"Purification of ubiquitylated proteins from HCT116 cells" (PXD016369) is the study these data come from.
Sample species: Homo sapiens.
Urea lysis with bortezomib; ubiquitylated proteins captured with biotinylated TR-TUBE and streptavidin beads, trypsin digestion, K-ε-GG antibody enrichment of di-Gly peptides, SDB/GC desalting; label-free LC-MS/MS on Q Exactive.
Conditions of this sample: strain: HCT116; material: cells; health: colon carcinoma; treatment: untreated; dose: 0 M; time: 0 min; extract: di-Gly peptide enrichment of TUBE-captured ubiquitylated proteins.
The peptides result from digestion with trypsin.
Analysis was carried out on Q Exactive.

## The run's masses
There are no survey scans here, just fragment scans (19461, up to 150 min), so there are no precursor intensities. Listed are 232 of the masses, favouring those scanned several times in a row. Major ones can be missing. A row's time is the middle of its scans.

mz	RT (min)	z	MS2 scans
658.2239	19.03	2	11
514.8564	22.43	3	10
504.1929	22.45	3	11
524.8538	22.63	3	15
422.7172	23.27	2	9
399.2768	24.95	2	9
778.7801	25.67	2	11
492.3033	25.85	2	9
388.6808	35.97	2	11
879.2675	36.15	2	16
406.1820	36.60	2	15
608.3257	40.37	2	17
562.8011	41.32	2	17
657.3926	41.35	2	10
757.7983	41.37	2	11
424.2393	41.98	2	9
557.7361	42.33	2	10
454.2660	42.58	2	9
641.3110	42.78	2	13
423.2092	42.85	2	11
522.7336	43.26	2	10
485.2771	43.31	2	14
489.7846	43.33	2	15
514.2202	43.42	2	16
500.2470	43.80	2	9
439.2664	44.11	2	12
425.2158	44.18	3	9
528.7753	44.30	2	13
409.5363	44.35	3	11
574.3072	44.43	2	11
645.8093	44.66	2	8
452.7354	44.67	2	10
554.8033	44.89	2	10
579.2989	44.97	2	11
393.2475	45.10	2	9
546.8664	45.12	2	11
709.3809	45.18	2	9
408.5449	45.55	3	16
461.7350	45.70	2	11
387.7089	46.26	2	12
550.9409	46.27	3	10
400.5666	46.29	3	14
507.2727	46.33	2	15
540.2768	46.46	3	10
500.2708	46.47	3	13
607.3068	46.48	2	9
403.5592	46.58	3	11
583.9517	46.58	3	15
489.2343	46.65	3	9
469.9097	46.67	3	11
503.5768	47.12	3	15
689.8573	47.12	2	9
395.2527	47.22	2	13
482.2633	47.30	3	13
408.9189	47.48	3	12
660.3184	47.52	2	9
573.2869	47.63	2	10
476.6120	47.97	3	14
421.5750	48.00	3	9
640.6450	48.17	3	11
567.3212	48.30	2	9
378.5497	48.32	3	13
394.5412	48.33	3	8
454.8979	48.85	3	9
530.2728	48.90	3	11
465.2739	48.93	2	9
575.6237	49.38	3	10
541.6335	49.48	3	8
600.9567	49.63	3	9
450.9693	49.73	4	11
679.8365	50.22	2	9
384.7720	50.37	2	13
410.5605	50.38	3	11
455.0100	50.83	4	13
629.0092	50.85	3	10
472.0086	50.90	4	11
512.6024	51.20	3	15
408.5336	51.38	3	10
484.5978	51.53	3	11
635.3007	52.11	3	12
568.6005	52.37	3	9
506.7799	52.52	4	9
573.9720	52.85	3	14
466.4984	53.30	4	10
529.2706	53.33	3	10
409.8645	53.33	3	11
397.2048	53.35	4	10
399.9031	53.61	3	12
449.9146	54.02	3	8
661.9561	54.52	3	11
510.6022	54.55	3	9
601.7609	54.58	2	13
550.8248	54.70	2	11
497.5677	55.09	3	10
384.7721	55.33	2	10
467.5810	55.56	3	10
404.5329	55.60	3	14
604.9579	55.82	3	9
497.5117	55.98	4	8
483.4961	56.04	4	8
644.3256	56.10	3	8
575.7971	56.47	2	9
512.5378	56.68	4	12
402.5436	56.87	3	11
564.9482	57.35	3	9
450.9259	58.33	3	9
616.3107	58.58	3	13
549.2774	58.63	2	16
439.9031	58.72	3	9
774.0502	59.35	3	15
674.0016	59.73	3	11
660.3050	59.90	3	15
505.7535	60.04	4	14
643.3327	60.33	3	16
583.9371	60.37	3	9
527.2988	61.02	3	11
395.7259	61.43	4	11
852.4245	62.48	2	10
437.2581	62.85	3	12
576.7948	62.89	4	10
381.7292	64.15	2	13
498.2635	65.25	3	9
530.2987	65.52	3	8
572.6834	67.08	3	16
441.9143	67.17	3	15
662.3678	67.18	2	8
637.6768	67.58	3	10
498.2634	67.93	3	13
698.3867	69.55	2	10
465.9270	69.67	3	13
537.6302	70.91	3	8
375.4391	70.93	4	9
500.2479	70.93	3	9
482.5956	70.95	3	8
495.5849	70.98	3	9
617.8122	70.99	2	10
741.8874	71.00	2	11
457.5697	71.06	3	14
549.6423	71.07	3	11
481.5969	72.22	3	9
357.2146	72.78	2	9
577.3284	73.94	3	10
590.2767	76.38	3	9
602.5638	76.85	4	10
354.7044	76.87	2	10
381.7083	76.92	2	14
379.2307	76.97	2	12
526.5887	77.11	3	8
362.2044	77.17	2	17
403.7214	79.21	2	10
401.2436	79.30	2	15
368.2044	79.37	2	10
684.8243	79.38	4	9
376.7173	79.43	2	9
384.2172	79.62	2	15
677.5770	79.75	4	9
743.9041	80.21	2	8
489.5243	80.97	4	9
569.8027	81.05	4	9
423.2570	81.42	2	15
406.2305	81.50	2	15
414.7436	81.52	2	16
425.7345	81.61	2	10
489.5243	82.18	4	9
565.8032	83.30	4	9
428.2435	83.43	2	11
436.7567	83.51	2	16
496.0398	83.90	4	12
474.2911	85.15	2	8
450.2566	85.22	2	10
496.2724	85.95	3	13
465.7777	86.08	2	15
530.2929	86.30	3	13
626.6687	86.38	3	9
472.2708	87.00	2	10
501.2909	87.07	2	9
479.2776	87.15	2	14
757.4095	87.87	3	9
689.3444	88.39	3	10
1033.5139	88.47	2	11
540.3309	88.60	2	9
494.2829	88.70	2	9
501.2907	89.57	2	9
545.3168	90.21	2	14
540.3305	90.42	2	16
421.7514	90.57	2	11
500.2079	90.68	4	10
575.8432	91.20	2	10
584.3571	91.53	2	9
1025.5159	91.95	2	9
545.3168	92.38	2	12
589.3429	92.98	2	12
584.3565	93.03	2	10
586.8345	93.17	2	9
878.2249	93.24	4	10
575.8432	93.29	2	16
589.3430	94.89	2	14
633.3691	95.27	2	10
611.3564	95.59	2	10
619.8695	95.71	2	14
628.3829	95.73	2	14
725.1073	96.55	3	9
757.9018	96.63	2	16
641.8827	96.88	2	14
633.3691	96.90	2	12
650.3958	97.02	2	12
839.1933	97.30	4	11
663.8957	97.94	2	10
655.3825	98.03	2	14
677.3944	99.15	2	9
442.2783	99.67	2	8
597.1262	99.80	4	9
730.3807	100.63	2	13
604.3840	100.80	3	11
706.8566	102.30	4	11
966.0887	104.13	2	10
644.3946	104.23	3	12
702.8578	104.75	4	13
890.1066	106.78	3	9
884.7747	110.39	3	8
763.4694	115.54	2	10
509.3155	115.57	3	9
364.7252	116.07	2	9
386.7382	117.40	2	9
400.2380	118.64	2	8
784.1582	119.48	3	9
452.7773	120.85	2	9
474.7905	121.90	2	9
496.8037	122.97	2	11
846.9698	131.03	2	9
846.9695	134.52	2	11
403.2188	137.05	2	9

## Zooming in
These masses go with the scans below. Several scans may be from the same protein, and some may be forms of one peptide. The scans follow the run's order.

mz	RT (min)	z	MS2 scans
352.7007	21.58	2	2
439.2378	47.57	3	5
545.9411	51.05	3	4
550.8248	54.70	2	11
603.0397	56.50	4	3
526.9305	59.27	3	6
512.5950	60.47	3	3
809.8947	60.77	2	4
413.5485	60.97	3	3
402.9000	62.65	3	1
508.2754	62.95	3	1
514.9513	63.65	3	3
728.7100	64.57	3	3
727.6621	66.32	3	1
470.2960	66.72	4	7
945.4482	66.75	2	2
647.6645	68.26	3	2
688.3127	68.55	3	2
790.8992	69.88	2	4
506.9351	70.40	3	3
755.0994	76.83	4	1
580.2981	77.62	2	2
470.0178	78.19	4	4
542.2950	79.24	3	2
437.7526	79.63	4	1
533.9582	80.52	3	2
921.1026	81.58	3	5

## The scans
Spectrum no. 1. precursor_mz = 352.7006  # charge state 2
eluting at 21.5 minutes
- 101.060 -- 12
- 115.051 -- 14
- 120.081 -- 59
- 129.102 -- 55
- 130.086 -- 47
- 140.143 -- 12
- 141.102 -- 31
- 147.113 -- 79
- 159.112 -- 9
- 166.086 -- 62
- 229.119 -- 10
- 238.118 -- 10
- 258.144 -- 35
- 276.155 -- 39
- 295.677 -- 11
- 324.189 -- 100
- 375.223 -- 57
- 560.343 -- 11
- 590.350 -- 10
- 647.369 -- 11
ID: no confident match

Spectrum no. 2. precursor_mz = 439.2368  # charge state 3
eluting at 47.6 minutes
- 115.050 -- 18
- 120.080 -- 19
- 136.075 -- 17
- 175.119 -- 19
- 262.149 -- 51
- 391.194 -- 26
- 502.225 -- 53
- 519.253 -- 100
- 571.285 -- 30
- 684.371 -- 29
ID: K[GG]QAEILQESR [99%]
Source protein: Tubulin-specific chaperone A (TBCA, O75347)
Marked peaks:
ion	m/z
y1	175.119
y2	262.149
y3	391.194
y4	519.253
b4	571.285
b5	684.371
y4-17	502.225

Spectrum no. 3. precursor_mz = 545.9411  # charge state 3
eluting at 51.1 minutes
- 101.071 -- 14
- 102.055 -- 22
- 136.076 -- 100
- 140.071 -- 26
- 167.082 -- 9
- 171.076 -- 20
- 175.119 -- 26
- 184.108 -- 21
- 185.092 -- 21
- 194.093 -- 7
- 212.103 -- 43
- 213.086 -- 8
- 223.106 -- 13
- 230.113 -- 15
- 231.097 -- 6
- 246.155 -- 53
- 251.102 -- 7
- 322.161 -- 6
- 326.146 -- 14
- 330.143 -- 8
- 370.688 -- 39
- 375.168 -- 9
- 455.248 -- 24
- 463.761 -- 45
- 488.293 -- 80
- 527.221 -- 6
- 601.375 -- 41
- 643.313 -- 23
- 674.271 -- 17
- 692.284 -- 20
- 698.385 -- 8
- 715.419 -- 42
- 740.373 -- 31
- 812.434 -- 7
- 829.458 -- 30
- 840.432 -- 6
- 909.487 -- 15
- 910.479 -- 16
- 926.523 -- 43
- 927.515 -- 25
ID: QTYSTEPNNLK[GG]AR [99%]
Source protein: Large ribosomal subunit protein eL28 (RPL28, P46779)
Marked peaks:
ion	m/z
y1	175.119
y2	246.155
y3	488.293
y4	601.375
y5	715.419
y6	829.458
y7^2	463.761
b2	230.113
y6-17	812.434
y7-17	909.487
y7-17^2	455.248
b2-18	212.103
b2-17	213.086
b3-18	375.168
b6-18	692.284
a1	101.071
internal-YS-28	223.106
internal-TE	231.097
internal-YS	251.102
internal-PNN	326.146
imm(E)	102.055
imm(Y)	136.076

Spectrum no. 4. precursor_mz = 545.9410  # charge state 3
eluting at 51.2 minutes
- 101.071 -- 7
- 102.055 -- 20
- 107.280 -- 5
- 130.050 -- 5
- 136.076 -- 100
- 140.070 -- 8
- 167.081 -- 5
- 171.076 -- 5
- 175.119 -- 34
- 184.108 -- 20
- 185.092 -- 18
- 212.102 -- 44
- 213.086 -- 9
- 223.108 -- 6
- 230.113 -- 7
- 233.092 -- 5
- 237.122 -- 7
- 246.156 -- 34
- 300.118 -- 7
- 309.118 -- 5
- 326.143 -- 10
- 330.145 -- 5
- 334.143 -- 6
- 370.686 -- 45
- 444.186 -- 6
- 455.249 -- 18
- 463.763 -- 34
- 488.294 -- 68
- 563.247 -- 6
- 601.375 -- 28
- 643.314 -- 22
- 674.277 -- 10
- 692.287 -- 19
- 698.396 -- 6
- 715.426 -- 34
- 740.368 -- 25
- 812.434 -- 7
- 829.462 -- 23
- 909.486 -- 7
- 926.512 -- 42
The same precursor as scan 3 and at about the same time. Recurring here: that scan's b2, y1, y2, y3, y4, y5, y6 and y7^2.
ID: QTYSTEPNNLK[GG]AR [99%]
Source protein: Large ribosomal subunit protein eL28 (RPL28, P46779)
Marked peaks:
ion	m/z
y1	175.119
y2	246.156
y3	488.294
y4	601.375
y5	715.426
y6	829.462
y7	926.512
y7^2	463.763
b2	230.113
y5-17	698.396
y6-17	812.434
y7-17	909.486
y7-17^2	455.249
b2-18	212.102
b2-17	213.086
b5-18	563.247
b6-18	692.287
a1	101.071
internal-PNN	326.143
imm(E)	102.055
imm(Y)	136.076

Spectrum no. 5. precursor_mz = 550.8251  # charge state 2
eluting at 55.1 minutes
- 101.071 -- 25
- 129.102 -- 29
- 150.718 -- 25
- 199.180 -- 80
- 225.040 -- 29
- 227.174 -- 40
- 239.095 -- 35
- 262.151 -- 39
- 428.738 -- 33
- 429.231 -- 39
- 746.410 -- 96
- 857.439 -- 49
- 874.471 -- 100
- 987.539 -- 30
ID: ILQLK[GG]ESR [99%]
Source protein: Splicing factor 3B subunit 2 (SF3B2, Q13435)
Marked peaks:
ion	m/z
y2	262.151
y5	746.410
y6	874.471
y7	987.539
b2	227.174
y6-17	857.439
y6-18^2	428.738
y6-17^2	429.231
a2	199.180
imm(Q)	101.071

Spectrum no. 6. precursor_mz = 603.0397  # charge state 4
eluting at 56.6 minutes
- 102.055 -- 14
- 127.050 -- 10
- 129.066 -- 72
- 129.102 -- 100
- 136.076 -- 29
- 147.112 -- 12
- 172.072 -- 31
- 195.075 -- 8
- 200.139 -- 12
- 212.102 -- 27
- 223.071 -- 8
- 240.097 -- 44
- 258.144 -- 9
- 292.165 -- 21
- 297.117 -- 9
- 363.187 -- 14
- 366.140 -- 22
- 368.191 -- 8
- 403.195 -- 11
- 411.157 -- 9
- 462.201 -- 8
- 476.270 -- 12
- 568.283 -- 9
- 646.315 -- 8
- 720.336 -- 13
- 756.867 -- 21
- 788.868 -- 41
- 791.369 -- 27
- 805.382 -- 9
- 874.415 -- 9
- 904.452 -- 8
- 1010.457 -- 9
ID: EQGNIYKPNNK[GG]AM[Oxidation]ADELSEK [85%]; EQGNIYK[GG]PNNKAM[Oxidation]ADELSEK [5%]
Source protein: Caveolin-1 (CAV1, Q03135)
Marked peaks (best match):
ion	m/z
y1	147.112
y3	363.187
y4	476.270
y6	720.336
y7	791.369
y13^2	788.868
y1-18	129.102
y2-18	258.144
y8-64	874.415
y13-64^2	756.867
b2-18	240.097
b3-18	297.117
b4-18	411.157
a1	102.055
internal-PNNK[GG]	568.283
imm(Y)	136.076

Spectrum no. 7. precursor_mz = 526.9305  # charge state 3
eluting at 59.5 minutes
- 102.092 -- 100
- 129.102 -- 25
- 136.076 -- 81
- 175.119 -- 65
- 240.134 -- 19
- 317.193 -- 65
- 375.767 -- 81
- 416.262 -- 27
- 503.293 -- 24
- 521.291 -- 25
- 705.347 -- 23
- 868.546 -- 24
ID: EPLYEK[GG]DSSVAAR [90%]
Source protein: Cleavage and polyadenylation specificity factor subunit 5 (NUDT21, O43809)
Marked peaks:
ion	m/z
y1	175.119
y3	317.193
y4	416.262
y5	503.293
y7	705.347
imm(Y)	136.076

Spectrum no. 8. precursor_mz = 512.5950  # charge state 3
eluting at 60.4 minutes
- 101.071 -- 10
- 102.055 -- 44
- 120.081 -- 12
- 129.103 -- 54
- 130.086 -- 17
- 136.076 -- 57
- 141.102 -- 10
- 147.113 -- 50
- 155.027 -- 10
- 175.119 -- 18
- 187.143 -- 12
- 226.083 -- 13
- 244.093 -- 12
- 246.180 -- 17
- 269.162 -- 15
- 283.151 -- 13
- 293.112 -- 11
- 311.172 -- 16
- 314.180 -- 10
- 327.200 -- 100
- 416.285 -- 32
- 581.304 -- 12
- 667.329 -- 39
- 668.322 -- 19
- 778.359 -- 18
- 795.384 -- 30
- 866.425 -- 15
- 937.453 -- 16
ID: ENLK[GG]AAQEEYVK [99%]
Source protein: Fructose-bisphosphate aldolase A (ALDOA, P04075)
Marked peaks:
ion	m/z
y1	147.113
y2	246.180
y5	667.329
y6	795.384
y7	866.425
y8	937.453
b2	244.093
y1-18	129.103
y1-17	130.086
y6-17	778.359
b2-18	226.083
b4-18	581.304
a1	102.055
internal-EY	293.112
internal-K[GG]A	314.180
imm(Q)	101.071
imm(Y)	136.076

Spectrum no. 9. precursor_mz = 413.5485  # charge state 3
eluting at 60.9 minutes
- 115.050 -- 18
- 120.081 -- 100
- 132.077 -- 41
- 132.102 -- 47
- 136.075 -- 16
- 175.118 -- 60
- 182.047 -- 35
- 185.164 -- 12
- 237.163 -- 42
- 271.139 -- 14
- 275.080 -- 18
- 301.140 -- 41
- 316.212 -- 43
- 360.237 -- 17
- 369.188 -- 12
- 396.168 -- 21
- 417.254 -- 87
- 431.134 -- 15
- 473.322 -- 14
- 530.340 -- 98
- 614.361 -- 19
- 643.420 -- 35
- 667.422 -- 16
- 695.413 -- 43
ID: NC[Carbamidomethyl]SSFLIK[GG]R [99%]
Source protein: Large ribosomal subunit protein eL28 (RPL28, P46779)
Marked peaks:
ion	m/z
y1	175.118
y2	417.254
y3	530.340
y4	643.420
b2	275.080
b4-18	431.134
imm(F)	120.081

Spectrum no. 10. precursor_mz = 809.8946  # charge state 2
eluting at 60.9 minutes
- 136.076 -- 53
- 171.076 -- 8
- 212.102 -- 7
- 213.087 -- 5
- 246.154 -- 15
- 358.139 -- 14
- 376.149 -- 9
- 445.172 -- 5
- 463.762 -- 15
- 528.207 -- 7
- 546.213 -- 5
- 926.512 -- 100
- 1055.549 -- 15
Against scan 4, the neutral mass is about 17.03 Da lighter. The peaks in common include that scan's y2, y7 and y7^2. Moved by the same mass: scan 4's b2 to 213.087.
ID: [Gln->pyro-Glu]-QTYSTEPNNLK[GG]AR [90%]
Source protein: Large ribosomal subunit protein eL28 (RPL28, P46779)
Marked peaks:
ion	m/z
y2	246.154
y7	926.512
y7^2	463.762
y8	1055.549
b2	213.087
b3	376.149
b3-18	358.139
b4-18	445.172
b5-18	546.213
internal-PN	212.102
imm(Y)	136.076

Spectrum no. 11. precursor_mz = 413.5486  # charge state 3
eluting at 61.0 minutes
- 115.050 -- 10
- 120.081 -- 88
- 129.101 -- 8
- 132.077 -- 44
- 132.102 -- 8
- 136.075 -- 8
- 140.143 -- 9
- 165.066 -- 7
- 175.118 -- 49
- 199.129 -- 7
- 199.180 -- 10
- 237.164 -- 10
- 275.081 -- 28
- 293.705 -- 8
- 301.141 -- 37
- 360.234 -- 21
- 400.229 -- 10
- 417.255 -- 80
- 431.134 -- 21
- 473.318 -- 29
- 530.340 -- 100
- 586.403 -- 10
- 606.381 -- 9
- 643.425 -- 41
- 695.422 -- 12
The same precursor as scan 9 and at about the same time. Recurring here: scan 9's b2, y1, y2, y3 and y4.
ID: NC[Carbamidomethyl]SSFLIK[GG]R [99%]
Source protein: Large ribosomal subunit protein eL28 (RPL28, P46779)
Marked peaks:
ion	m/z
y1	175.118
y2	417.255
y3	530.340
y4	643.425
b2	275.081
y2-17	400.229
b4-18	431.134
imm(F)	120.081

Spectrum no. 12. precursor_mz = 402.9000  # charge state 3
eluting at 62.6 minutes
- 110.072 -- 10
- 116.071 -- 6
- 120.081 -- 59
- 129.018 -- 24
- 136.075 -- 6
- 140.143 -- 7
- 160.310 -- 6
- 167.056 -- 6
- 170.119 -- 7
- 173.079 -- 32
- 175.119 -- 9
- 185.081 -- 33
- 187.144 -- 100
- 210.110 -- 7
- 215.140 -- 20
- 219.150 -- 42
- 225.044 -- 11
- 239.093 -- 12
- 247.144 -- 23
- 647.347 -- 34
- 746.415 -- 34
ID: TIVFVETK[GG]R [98%]
Source protein: Probable ATP-dependent RNA helicase DDX5 (DDX5, P17844)
Marked peaks:
ion	m/z
y1	175.119
y4	647.347
y5	746.415
b2	215.140
a2	187.144
internal-VF-28	219.150
internal-VF	247.144
imm(F)	120.081

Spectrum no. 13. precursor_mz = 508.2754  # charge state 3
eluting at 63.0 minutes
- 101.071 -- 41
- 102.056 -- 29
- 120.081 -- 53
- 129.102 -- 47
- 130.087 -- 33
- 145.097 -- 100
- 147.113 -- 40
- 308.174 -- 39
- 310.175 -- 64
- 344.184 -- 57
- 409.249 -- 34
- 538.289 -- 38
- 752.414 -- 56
ID: TAK[GG]EVQTIEVYK [90%]
Source protein: THO complex subunit 6 (THOC6, Q86W42)
Marked peaks:
ion	m/z
y1	147.113
y2	310.175
y3	409.249
y4	538.289
y6	752.414
y1-18	129.102
y1-17	130.087
a2	145.097
internal-TIE	344.184
imm(Q)	101.071
imm(E)	102.056

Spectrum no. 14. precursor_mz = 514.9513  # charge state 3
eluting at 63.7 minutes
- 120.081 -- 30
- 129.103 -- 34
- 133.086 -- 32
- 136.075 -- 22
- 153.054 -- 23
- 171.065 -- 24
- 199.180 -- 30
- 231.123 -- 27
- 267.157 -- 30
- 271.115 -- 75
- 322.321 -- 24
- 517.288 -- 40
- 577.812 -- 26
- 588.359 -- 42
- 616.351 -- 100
ID: KFFSASSRVGSK[GG]K [35%]; K[GG]FFSASSRVGSKK [15%]; KFFSASSRVGSKK[GG] [5%]; other [45%]
Source protein: Rab5 GDP/GTP exchange factor (RABGEF1, Q9UJ41), if the peptide is right
Marked peaks (best match):
ion	m/z
y4^2	267.157
y9^2	517.288
b11^2	577.812
y1-18	129.103
imm(F)	120.081

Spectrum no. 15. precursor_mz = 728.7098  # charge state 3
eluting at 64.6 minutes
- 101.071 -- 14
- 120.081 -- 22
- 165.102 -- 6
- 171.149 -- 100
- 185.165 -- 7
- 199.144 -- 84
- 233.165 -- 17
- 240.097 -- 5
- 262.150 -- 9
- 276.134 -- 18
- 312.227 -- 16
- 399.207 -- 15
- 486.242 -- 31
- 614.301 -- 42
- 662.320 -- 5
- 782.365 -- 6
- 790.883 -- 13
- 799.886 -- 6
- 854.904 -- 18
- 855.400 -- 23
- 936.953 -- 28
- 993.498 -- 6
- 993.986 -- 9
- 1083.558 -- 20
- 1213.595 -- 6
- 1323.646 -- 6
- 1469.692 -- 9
ID: VVIFQQEQENK[GG]IQSHSR [99%]
Source protein: Serine/threonine-protein phosphatase 2A 55 kDa regulatory subunit B alpha isoform (PPP2R2A, P63151)
Marked peaks:
ion	m/z
y2	262.150
y3	399.207
y4	486.242
y5	614.301
y8	1083.558
y11	1469.692
y14^2	936.953
y15^2	993.498
b2	199.144
b3	312.227
y10-17	1323.646
y10-17^2	662.320
y12-17^2	790.883
y13-17^2	854.904
a2	171.149
internal-FQ	276.134
imm(Q)	101.071
imm(F)	120.081
y13-17^2 iso1	855.400

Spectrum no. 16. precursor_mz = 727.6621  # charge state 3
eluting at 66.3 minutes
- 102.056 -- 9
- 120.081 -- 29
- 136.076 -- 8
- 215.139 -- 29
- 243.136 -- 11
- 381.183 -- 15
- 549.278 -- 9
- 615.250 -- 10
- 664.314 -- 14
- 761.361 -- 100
ID: LENSTQAEEGFDVPDC[Carbamidomethyl]K[GG]K [55%]; LENSTQAEEGFDVPDC[Carbamidomethyl]KK[GG] [5%]; other [40%]
Source protein: E3 ubiquitin-protein ligase Mdm2 (MDM2, Q00987), if the peptide is right
Marked peaks (best match):
ion	m/z
y3	549.278
y4	664.314
y5	761.361
y5^2	381.183
b2	243.136
a2	215.139
imm(E)	102.056
imm(F)	120.081

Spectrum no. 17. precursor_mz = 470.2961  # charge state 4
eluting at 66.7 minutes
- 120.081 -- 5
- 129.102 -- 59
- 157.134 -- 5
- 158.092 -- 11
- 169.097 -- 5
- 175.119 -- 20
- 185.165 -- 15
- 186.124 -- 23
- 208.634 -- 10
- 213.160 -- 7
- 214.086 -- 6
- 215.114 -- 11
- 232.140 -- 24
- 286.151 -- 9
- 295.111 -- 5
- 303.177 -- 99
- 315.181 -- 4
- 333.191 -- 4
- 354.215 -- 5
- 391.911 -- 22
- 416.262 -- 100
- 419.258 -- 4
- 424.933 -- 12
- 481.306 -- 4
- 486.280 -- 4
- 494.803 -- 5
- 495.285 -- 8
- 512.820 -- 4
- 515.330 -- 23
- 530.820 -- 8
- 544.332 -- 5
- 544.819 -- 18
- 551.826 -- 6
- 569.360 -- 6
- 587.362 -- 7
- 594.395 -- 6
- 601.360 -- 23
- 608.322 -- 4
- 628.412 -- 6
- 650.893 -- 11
ID: not identified

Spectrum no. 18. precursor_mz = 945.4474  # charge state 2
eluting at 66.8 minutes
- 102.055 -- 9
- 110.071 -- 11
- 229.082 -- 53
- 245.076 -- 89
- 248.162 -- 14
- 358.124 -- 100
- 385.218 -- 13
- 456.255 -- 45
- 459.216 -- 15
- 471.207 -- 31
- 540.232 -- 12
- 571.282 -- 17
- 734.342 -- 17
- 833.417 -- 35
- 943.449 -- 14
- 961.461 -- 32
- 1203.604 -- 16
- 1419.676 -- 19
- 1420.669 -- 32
ID: [Acetyl]-ADELSEK[GG]QVYDAHTK [99%]
Source protein: Caveolin-1 (CAV1, Q03135)
Marked peaks:
ion	m/z
y2	248.162
y3	385.218
y4	456.255
y5	571.282
y6	734.342
y7	833.417
y8	961.461
y9	1203.604
y11	1419.676
b2	229.082
b3	358.124
b4	471.207
y8-18	943.449
b5-18	540.232
internal-DE	245.076
internal-SEK[GG]	459.216
imm(E)	102.055
imm(H)	110.071
y11 iso1	1420.669

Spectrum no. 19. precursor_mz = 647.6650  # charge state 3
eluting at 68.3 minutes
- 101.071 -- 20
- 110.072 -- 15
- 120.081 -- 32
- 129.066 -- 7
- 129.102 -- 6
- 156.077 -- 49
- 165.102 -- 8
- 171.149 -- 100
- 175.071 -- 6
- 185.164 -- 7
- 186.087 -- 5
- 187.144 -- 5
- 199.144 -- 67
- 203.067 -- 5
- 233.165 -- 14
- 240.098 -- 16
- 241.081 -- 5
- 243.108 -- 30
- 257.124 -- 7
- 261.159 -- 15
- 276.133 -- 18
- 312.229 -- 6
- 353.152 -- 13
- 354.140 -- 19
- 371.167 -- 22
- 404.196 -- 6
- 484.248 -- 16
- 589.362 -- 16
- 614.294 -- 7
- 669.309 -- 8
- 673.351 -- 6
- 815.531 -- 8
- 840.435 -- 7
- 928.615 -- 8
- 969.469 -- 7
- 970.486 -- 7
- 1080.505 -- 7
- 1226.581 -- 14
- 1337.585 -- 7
Relative to scan 15, this peptide measures about 243.13 Da lighter. Recurring here: scan 15's b2 and b3. Moved by the same mass: scan 15's y3 to 156.077 (y1 here), y4 to 243.108 (y2 here), y5 to 371.167 (y3 here), y8 to 840.435 (y6 here), y11 to 1226.581 (y9 here).
ID: VVIFQQEQENK[GG]IQSH [99%]
Source protein: Serine/threonine-protein phosphatase 2A 55 kDa regulatory subunit B alpha isoform (PPP2R2A, P63151)
Marked peaks:
ion	m/z
y1	156.077
y2	243.108
y3	371.167
y3^2	186.087
y4	484.248
y6	840.435
y7	969.469
y9	1226.581
b2	199.144
b3	312.229
y3-18	353.152
y3-17	354.140
y8-17	1080.505
y10-17^2	669.309
a2	171.149
internal-IF-28	233.165
internal-QQ	257.124
internal-IF	261.159
internal-FQ	276.133
imm(Q)	101.071
imm(H)	110.072
imm(F)	120.081

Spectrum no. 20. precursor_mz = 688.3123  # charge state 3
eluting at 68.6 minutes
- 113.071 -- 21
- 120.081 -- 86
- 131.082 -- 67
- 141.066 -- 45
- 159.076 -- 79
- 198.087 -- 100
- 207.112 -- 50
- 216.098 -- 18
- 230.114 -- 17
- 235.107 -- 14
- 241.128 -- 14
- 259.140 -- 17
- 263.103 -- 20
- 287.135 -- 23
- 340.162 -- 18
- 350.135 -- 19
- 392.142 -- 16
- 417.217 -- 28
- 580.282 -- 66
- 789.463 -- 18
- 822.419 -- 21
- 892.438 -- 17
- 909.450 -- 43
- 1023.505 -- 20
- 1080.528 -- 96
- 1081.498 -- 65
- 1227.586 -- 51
ID: GTGAASFDEFGNSK[GG]YQNR [99%]
Source protein: Transcription initiation factor IIB (GTF2B, Q00403)
Marked peaks:
ion	m/z
y3	417.217
y4	580.282
y5	822.419
y6	909.450
y7	1023.505
y8	1080.528
y9	1227.586
b2	159.076
b3	216.098
b4	287.135
y6-17	892.438
b2-18	141.066
b3-18	198.087
b5-18	340.162
a2	131.082
a4	259.140
internal-SF-28	207.112
internal-TGA	230.114
internal-SF	235.107
internal-FD	263.103
internal-SFD	350.135
internal-FDE	392.142
imm(F)	120.081

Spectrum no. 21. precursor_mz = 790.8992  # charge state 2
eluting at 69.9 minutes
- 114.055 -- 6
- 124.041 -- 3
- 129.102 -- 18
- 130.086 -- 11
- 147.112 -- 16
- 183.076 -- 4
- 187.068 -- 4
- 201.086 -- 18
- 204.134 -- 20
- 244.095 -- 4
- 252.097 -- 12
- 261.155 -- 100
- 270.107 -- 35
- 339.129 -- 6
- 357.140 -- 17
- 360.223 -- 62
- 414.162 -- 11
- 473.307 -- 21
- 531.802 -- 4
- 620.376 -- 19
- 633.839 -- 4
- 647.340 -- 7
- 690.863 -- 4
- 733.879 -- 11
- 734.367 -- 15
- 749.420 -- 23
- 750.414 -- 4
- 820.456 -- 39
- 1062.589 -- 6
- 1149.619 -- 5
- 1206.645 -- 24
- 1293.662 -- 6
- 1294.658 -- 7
ID: [Acetyl]-ASSSGSK[GG]AEFIVGGK [99%]
Source protein: Casein kinase I isoform alpha (CSNK1A1, P48729)
Marked peaks:
ion	m/z
y1	147.112
y2	204.134
y3	261.155
y4	360.223
y5	473.307
y6	620.376
y7	749.420
y8	820.456
y9	1062.589
y9^2	531.802
y10	1149.619
y11	1206.645
y12	1293.662
y12^2	647.340
y13^2	690.863
y14^2	734.367
b1	114.055
b2	201.086
y1-18	129.102
y1-17	130.086
b2-18	183.076
b3-18	270.107
b4-18	357.140
b5-18	414.162
y12 iso1	1294.658

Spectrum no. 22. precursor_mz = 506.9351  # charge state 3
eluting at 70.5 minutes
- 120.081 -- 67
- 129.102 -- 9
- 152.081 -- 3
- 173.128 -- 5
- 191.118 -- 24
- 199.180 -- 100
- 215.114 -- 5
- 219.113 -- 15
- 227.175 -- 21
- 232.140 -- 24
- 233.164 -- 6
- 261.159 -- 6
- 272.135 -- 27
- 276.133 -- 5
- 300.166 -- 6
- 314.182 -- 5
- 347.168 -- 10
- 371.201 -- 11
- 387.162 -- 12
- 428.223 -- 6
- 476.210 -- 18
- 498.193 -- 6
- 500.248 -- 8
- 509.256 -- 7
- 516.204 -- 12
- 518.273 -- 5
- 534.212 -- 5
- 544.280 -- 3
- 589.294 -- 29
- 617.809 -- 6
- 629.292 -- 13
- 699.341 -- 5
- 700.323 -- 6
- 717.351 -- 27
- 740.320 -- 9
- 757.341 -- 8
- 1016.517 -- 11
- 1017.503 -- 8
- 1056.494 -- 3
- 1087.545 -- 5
ID: no reliable match

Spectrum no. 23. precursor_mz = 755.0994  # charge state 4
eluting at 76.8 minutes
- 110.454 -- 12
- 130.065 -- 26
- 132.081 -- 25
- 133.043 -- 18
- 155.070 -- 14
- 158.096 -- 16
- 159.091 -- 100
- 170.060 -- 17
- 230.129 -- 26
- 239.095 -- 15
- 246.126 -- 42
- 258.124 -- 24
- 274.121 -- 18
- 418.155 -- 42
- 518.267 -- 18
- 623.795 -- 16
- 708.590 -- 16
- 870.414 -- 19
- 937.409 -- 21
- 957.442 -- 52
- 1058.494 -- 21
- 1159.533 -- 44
ID: WAC[Carbamidomethyl]LVAGGSK[GG]YSEFTSTTSGTGHNQTR [90%]
Source protein: Adhesion G protein-coupled receptor E5 (ADGRE5, P48960)
Marked peaks:
ion	m/z
y4	518.267
y8	870.414
y9	957.442
y10	1058.494
y11	1159.533
y12^2	623.795
y17^2	937.409
b2	258.124
b3	418.155
a2	230.129
internal-C[Carbamidomethyl]L-28	246.126
internal-C[Carbamidomethyl]L	274.121
imm(C(cam))	133.043
imm(W)	159.091

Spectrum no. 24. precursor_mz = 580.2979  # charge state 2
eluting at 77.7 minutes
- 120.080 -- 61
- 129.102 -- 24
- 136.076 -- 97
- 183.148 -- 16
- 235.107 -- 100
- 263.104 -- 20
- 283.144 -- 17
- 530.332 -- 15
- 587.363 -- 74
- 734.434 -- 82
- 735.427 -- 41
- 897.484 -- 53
ID: DFYFGK[GG]LR [99%]
Source protein: Microtubule-associated protein RP/EB family member 1 (MAPRE1, Q15691) (or a close relative)
Marked peaks:
ion	m/z
y3	530.332
y4	587.363
y5	734.434
y6	897.484
b2	263.104
a2	235.107
imm(F)	120.080
imm(Y)	136.076

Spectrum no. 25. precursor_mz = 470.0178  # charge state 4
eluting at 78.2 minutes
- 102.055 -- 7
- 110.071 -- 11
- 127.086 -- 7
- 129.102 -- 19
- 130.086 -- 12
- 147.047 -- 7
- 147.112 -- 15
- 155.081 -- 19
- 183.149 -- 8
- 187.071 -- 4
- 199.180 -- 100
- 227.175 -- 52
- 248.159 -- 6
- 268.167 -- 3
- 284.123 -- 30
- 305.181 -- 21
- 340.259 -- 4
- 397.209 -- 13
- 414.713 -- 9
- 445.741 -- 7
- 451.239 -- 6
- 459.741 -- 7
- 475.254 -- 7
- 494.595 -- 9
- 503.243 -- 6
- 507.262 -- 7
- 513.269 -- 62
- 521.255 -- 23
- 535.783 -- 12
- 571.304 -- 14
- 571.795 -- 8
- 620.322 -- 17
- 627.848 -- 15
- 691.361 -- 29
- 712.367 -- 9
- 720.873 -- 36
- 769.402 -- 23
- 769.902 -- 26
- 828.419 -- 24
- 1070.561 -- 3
ID: LLLPGELAK[GG]HAVSEGTK [99%]
Source protein: Histone H2B type 1-D (H2BC5, P58876) (or a close relative)
Marked peaks:
ion	m/z
y1	147.112
y2	248.159
y3	305.181
y5	521.255
y6	620.322
y7	691.361
y8	828.419
y8^2	414.713
y9	1070.561
y9^2	535.783
y10^2	571.304
y11^2	627.848
y13^2	720.873
y14^2	769.402
y14^3	513.269
b2	227.175
b3	340.259
y1-18	129.102
y1-17	130.086
y5-18	503.243
y13-17^2	712.367
a2	199.180
internal-PG-28	127.086
internal-PG	155.081
internal-GE	187.071
internal-LPG	268.167
internal-PGE	284.123
internal-LPGE	397.209
internal-AK[GG]H	451.239
imm(E)	102.055
imm(H)	110.071
y14^2 iso1	769.902

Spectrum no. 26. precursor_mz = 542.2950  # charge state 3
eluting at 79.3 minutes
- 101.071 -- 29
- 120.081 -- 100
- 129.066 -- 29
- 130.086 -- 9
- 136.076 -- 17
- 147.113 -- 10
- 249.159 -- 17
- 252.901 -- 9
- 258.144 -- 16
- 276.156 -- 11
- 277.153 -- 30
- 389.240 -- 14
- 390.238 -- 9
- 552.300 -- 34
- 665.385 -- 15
ID: GAFNSK[GG]QLLYLEK [99%]
Source protein: Protein tyrosine phosphatase type IVA 1 (PTP4A1, Q93096) (or a close relative)
Marked peaks:
ion	m/z
y1	147.113
y2	276.156
y3	389.240
y4	552.300
y5	665.385
b2	129.066
y1-17	130.086
y2-18	258.144
a2	101.071
internal-LY-28	249.159
internal-LY	277.153
internal-LLY	390.238
imm(F)	120.081
imm(Y)	136.076

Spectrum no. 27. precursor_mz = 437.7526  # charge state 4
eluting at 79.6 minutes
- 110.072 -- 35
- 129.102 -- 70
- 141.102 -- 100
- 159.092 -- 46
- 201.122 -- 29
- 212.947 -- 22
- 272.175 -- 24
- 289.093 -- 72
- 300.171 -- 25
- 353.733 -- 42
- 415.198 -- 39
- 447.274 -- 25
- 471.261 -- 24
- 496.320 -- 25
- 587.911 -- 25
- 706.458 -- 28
ID: IWDLK[GG]QGSPIHVLK [90%]
Source protein: Angio-associated migratory cell protein (AAMP, Q13685)
Marked peaks:
ion	m/z
y4	496.320
y6	706.458
y6^2	353.733
b2	300.171
b3	415.198
y1-18	129.102
a2	272.175
internal-PIHV	447.274
imm(H)	110.072
imm(W)	159.092

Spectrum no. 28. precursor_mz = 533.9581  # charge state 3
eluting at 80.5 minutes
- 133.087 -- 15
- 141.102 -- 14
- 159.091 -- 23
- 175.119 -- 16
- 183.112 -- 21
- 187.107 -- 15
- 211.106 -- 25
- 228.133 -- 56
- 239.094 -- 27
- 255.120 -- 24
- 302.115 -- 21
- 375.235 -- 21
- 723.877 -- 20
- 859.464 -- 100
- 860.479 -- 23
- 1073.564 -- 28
ID: LNIWDVGGQK[GG]SLR [90%]
Source protein: ADP-ribosylation factor-like protein 2 (ARL2, P36404)
Marked peaks:
ion	m/z
y1	175.119
y3	375.235
y7	859.464
y9	1073.564
b2	228.133
b2-17	211.106
internal-WD	302.115
imm(W)	159.091

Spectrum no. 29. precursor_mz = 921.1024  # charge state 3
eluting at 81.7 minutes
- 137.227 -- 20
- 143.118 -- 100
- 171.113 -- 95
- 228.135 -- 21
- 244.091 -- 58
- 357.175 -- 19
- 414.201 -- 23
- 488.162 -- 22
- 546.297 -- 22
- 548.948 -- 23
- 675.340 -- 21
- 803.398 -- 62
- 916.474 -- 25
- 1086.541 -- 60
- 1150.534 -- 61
ID: AVENIQINEEDNEISM[Oxidation]LQEK[GG]ER [90%]
Source protein: Kit ligand (KITLG, P21583)
Marked peaks:
ion	m/z
y3	546.297
y4	675.340
y5	803.398
y6	916.474
y8	1150.534
b2	171.113
b4	414.201
a2	143.118
internal-NI	228.135
internal-EN	244.091
internal-ENI	357.175
internal-NEED	488.162

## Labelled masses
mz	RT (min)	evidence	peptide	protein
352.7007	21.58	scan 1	not assigned	-
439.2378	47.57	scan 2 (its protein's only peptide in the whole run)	K[GG]QAEILQESR	TBCA (rests on one peptide)
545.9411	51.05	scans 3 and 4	QTYSTEPNNLK[GG]AR	RPL28
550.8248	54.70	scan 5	ILQLK[GG]ESR	SF3B2
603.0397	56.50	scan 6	EQGNIYKPNNK[GG]AM[Oxidation]ADELSEK (site uncertain)	CAV1
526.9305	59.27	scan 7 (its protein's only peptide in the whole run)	EPLYEK[GG]DSSVAAR	NUDT21 (rests on one peptide)
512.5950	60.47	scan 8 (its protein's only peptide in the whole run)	ENLK[GG]AAQEEYVK	ALDOA (rests on one peptide)
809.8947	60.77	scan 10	[Gln->pyro-Glu]-QTYSTEPNNLK[GG]AR	RPL28
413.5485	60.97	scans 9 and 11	NC[Carbamidomethyl]SSFLIK[GG]R	RPL28
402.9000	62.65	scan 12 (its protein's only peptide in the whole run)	TIVFVETK[GG]R	DDX5 (rests on one peptide)
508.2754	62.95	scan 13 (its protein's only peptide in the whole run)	TAK[GG]EVQTIEVYK	THOC6 (rests on one peptide)
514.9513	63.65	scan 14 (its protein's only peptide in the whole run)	KFFSASSRVGSK[GG]K (only a guess)	RABGEF1, if the peptide is right (rests on one peptide)
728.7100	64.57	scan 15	VVIFQQEQENK[GG]IQSHSR	PPP2R2A
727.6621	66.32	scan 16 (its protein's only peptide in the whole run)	LENSTQAEEGFDVPDC[Carbamidomethyl]K[GG]K (uncertain)	MDM2, if the peptide is right (rests on one peptide)
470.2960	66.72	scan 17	not assigned	-
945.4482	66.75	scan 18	[Acetyl]-ADELSEK[GG]QVYDAHTK	CAV1
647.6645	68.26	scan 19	VVIFQQEQENK[GG]IQSH	PPP2R2A
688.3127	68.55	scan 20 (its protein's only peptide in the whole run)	GTGAASFDEFGNSK[GG]YQNR	GTF2B (rests on one peptide)
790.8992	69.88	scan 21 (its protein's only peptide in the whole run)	[Acetyl]-ASSSGSK[GG]AEFIVGGK	CSNK1A1 (rests on one peptide)
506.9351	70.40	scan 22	not assigned	-
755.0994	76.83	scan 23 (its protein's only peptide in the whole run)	WAC[Carbamidomethyl]LVAGGSK[GG]YSEFTSTTSGTGHNQTR	ADGRE5 (rests on one peptide)
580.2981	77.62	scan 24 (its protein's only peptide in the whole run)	DFYFGK[GG]LR	MAPRE1 (or a close relative) (rests on one peptide)
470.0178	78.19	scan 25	LLLPGELAK[GG]HAVSEGTK	H2BC5 (or a close relative)
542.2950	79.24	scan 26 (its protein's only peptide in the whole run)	GAFNSK[GG]QLLYLEK	PTP4A1 (or a close relative) (rests on one peptide)
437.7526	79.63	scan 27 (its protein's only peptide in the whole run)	IWDLK[GG]QGSPIHVLK	AAMP (rests on one peptide)
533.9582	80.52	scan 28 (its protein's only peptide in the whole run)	LNIWDVGGQK[GG]SLR	ARL2 (rests on one peptide)
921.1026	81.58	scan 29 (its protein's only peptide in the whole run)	AVENIQINEEDNEISM[Oxidation]LQEK[GG]ER	KITLG (rests on one peptide)

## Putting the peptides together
- Scans 3, 4, 9, 10 and 11: 2 peptides of Large ribosomal subunit protein eL28 (RPL28, P46779). These scans cover residues 12-20 and 23-35 of its 137 residues.
- Scans 6 and 18: 2 peptides of Caveolin-1 (CAV1, Q03135). These scans cover residues 20-47 of its 178 residues.
- Scans 15 and 19: 2 peptides of Serine/threonine-protein phosphatase 2A 55 kDa regulatory subunit B alpha isoform (PPP2R2A, P63151). These scans cover residues 52-68 of its 447 residues.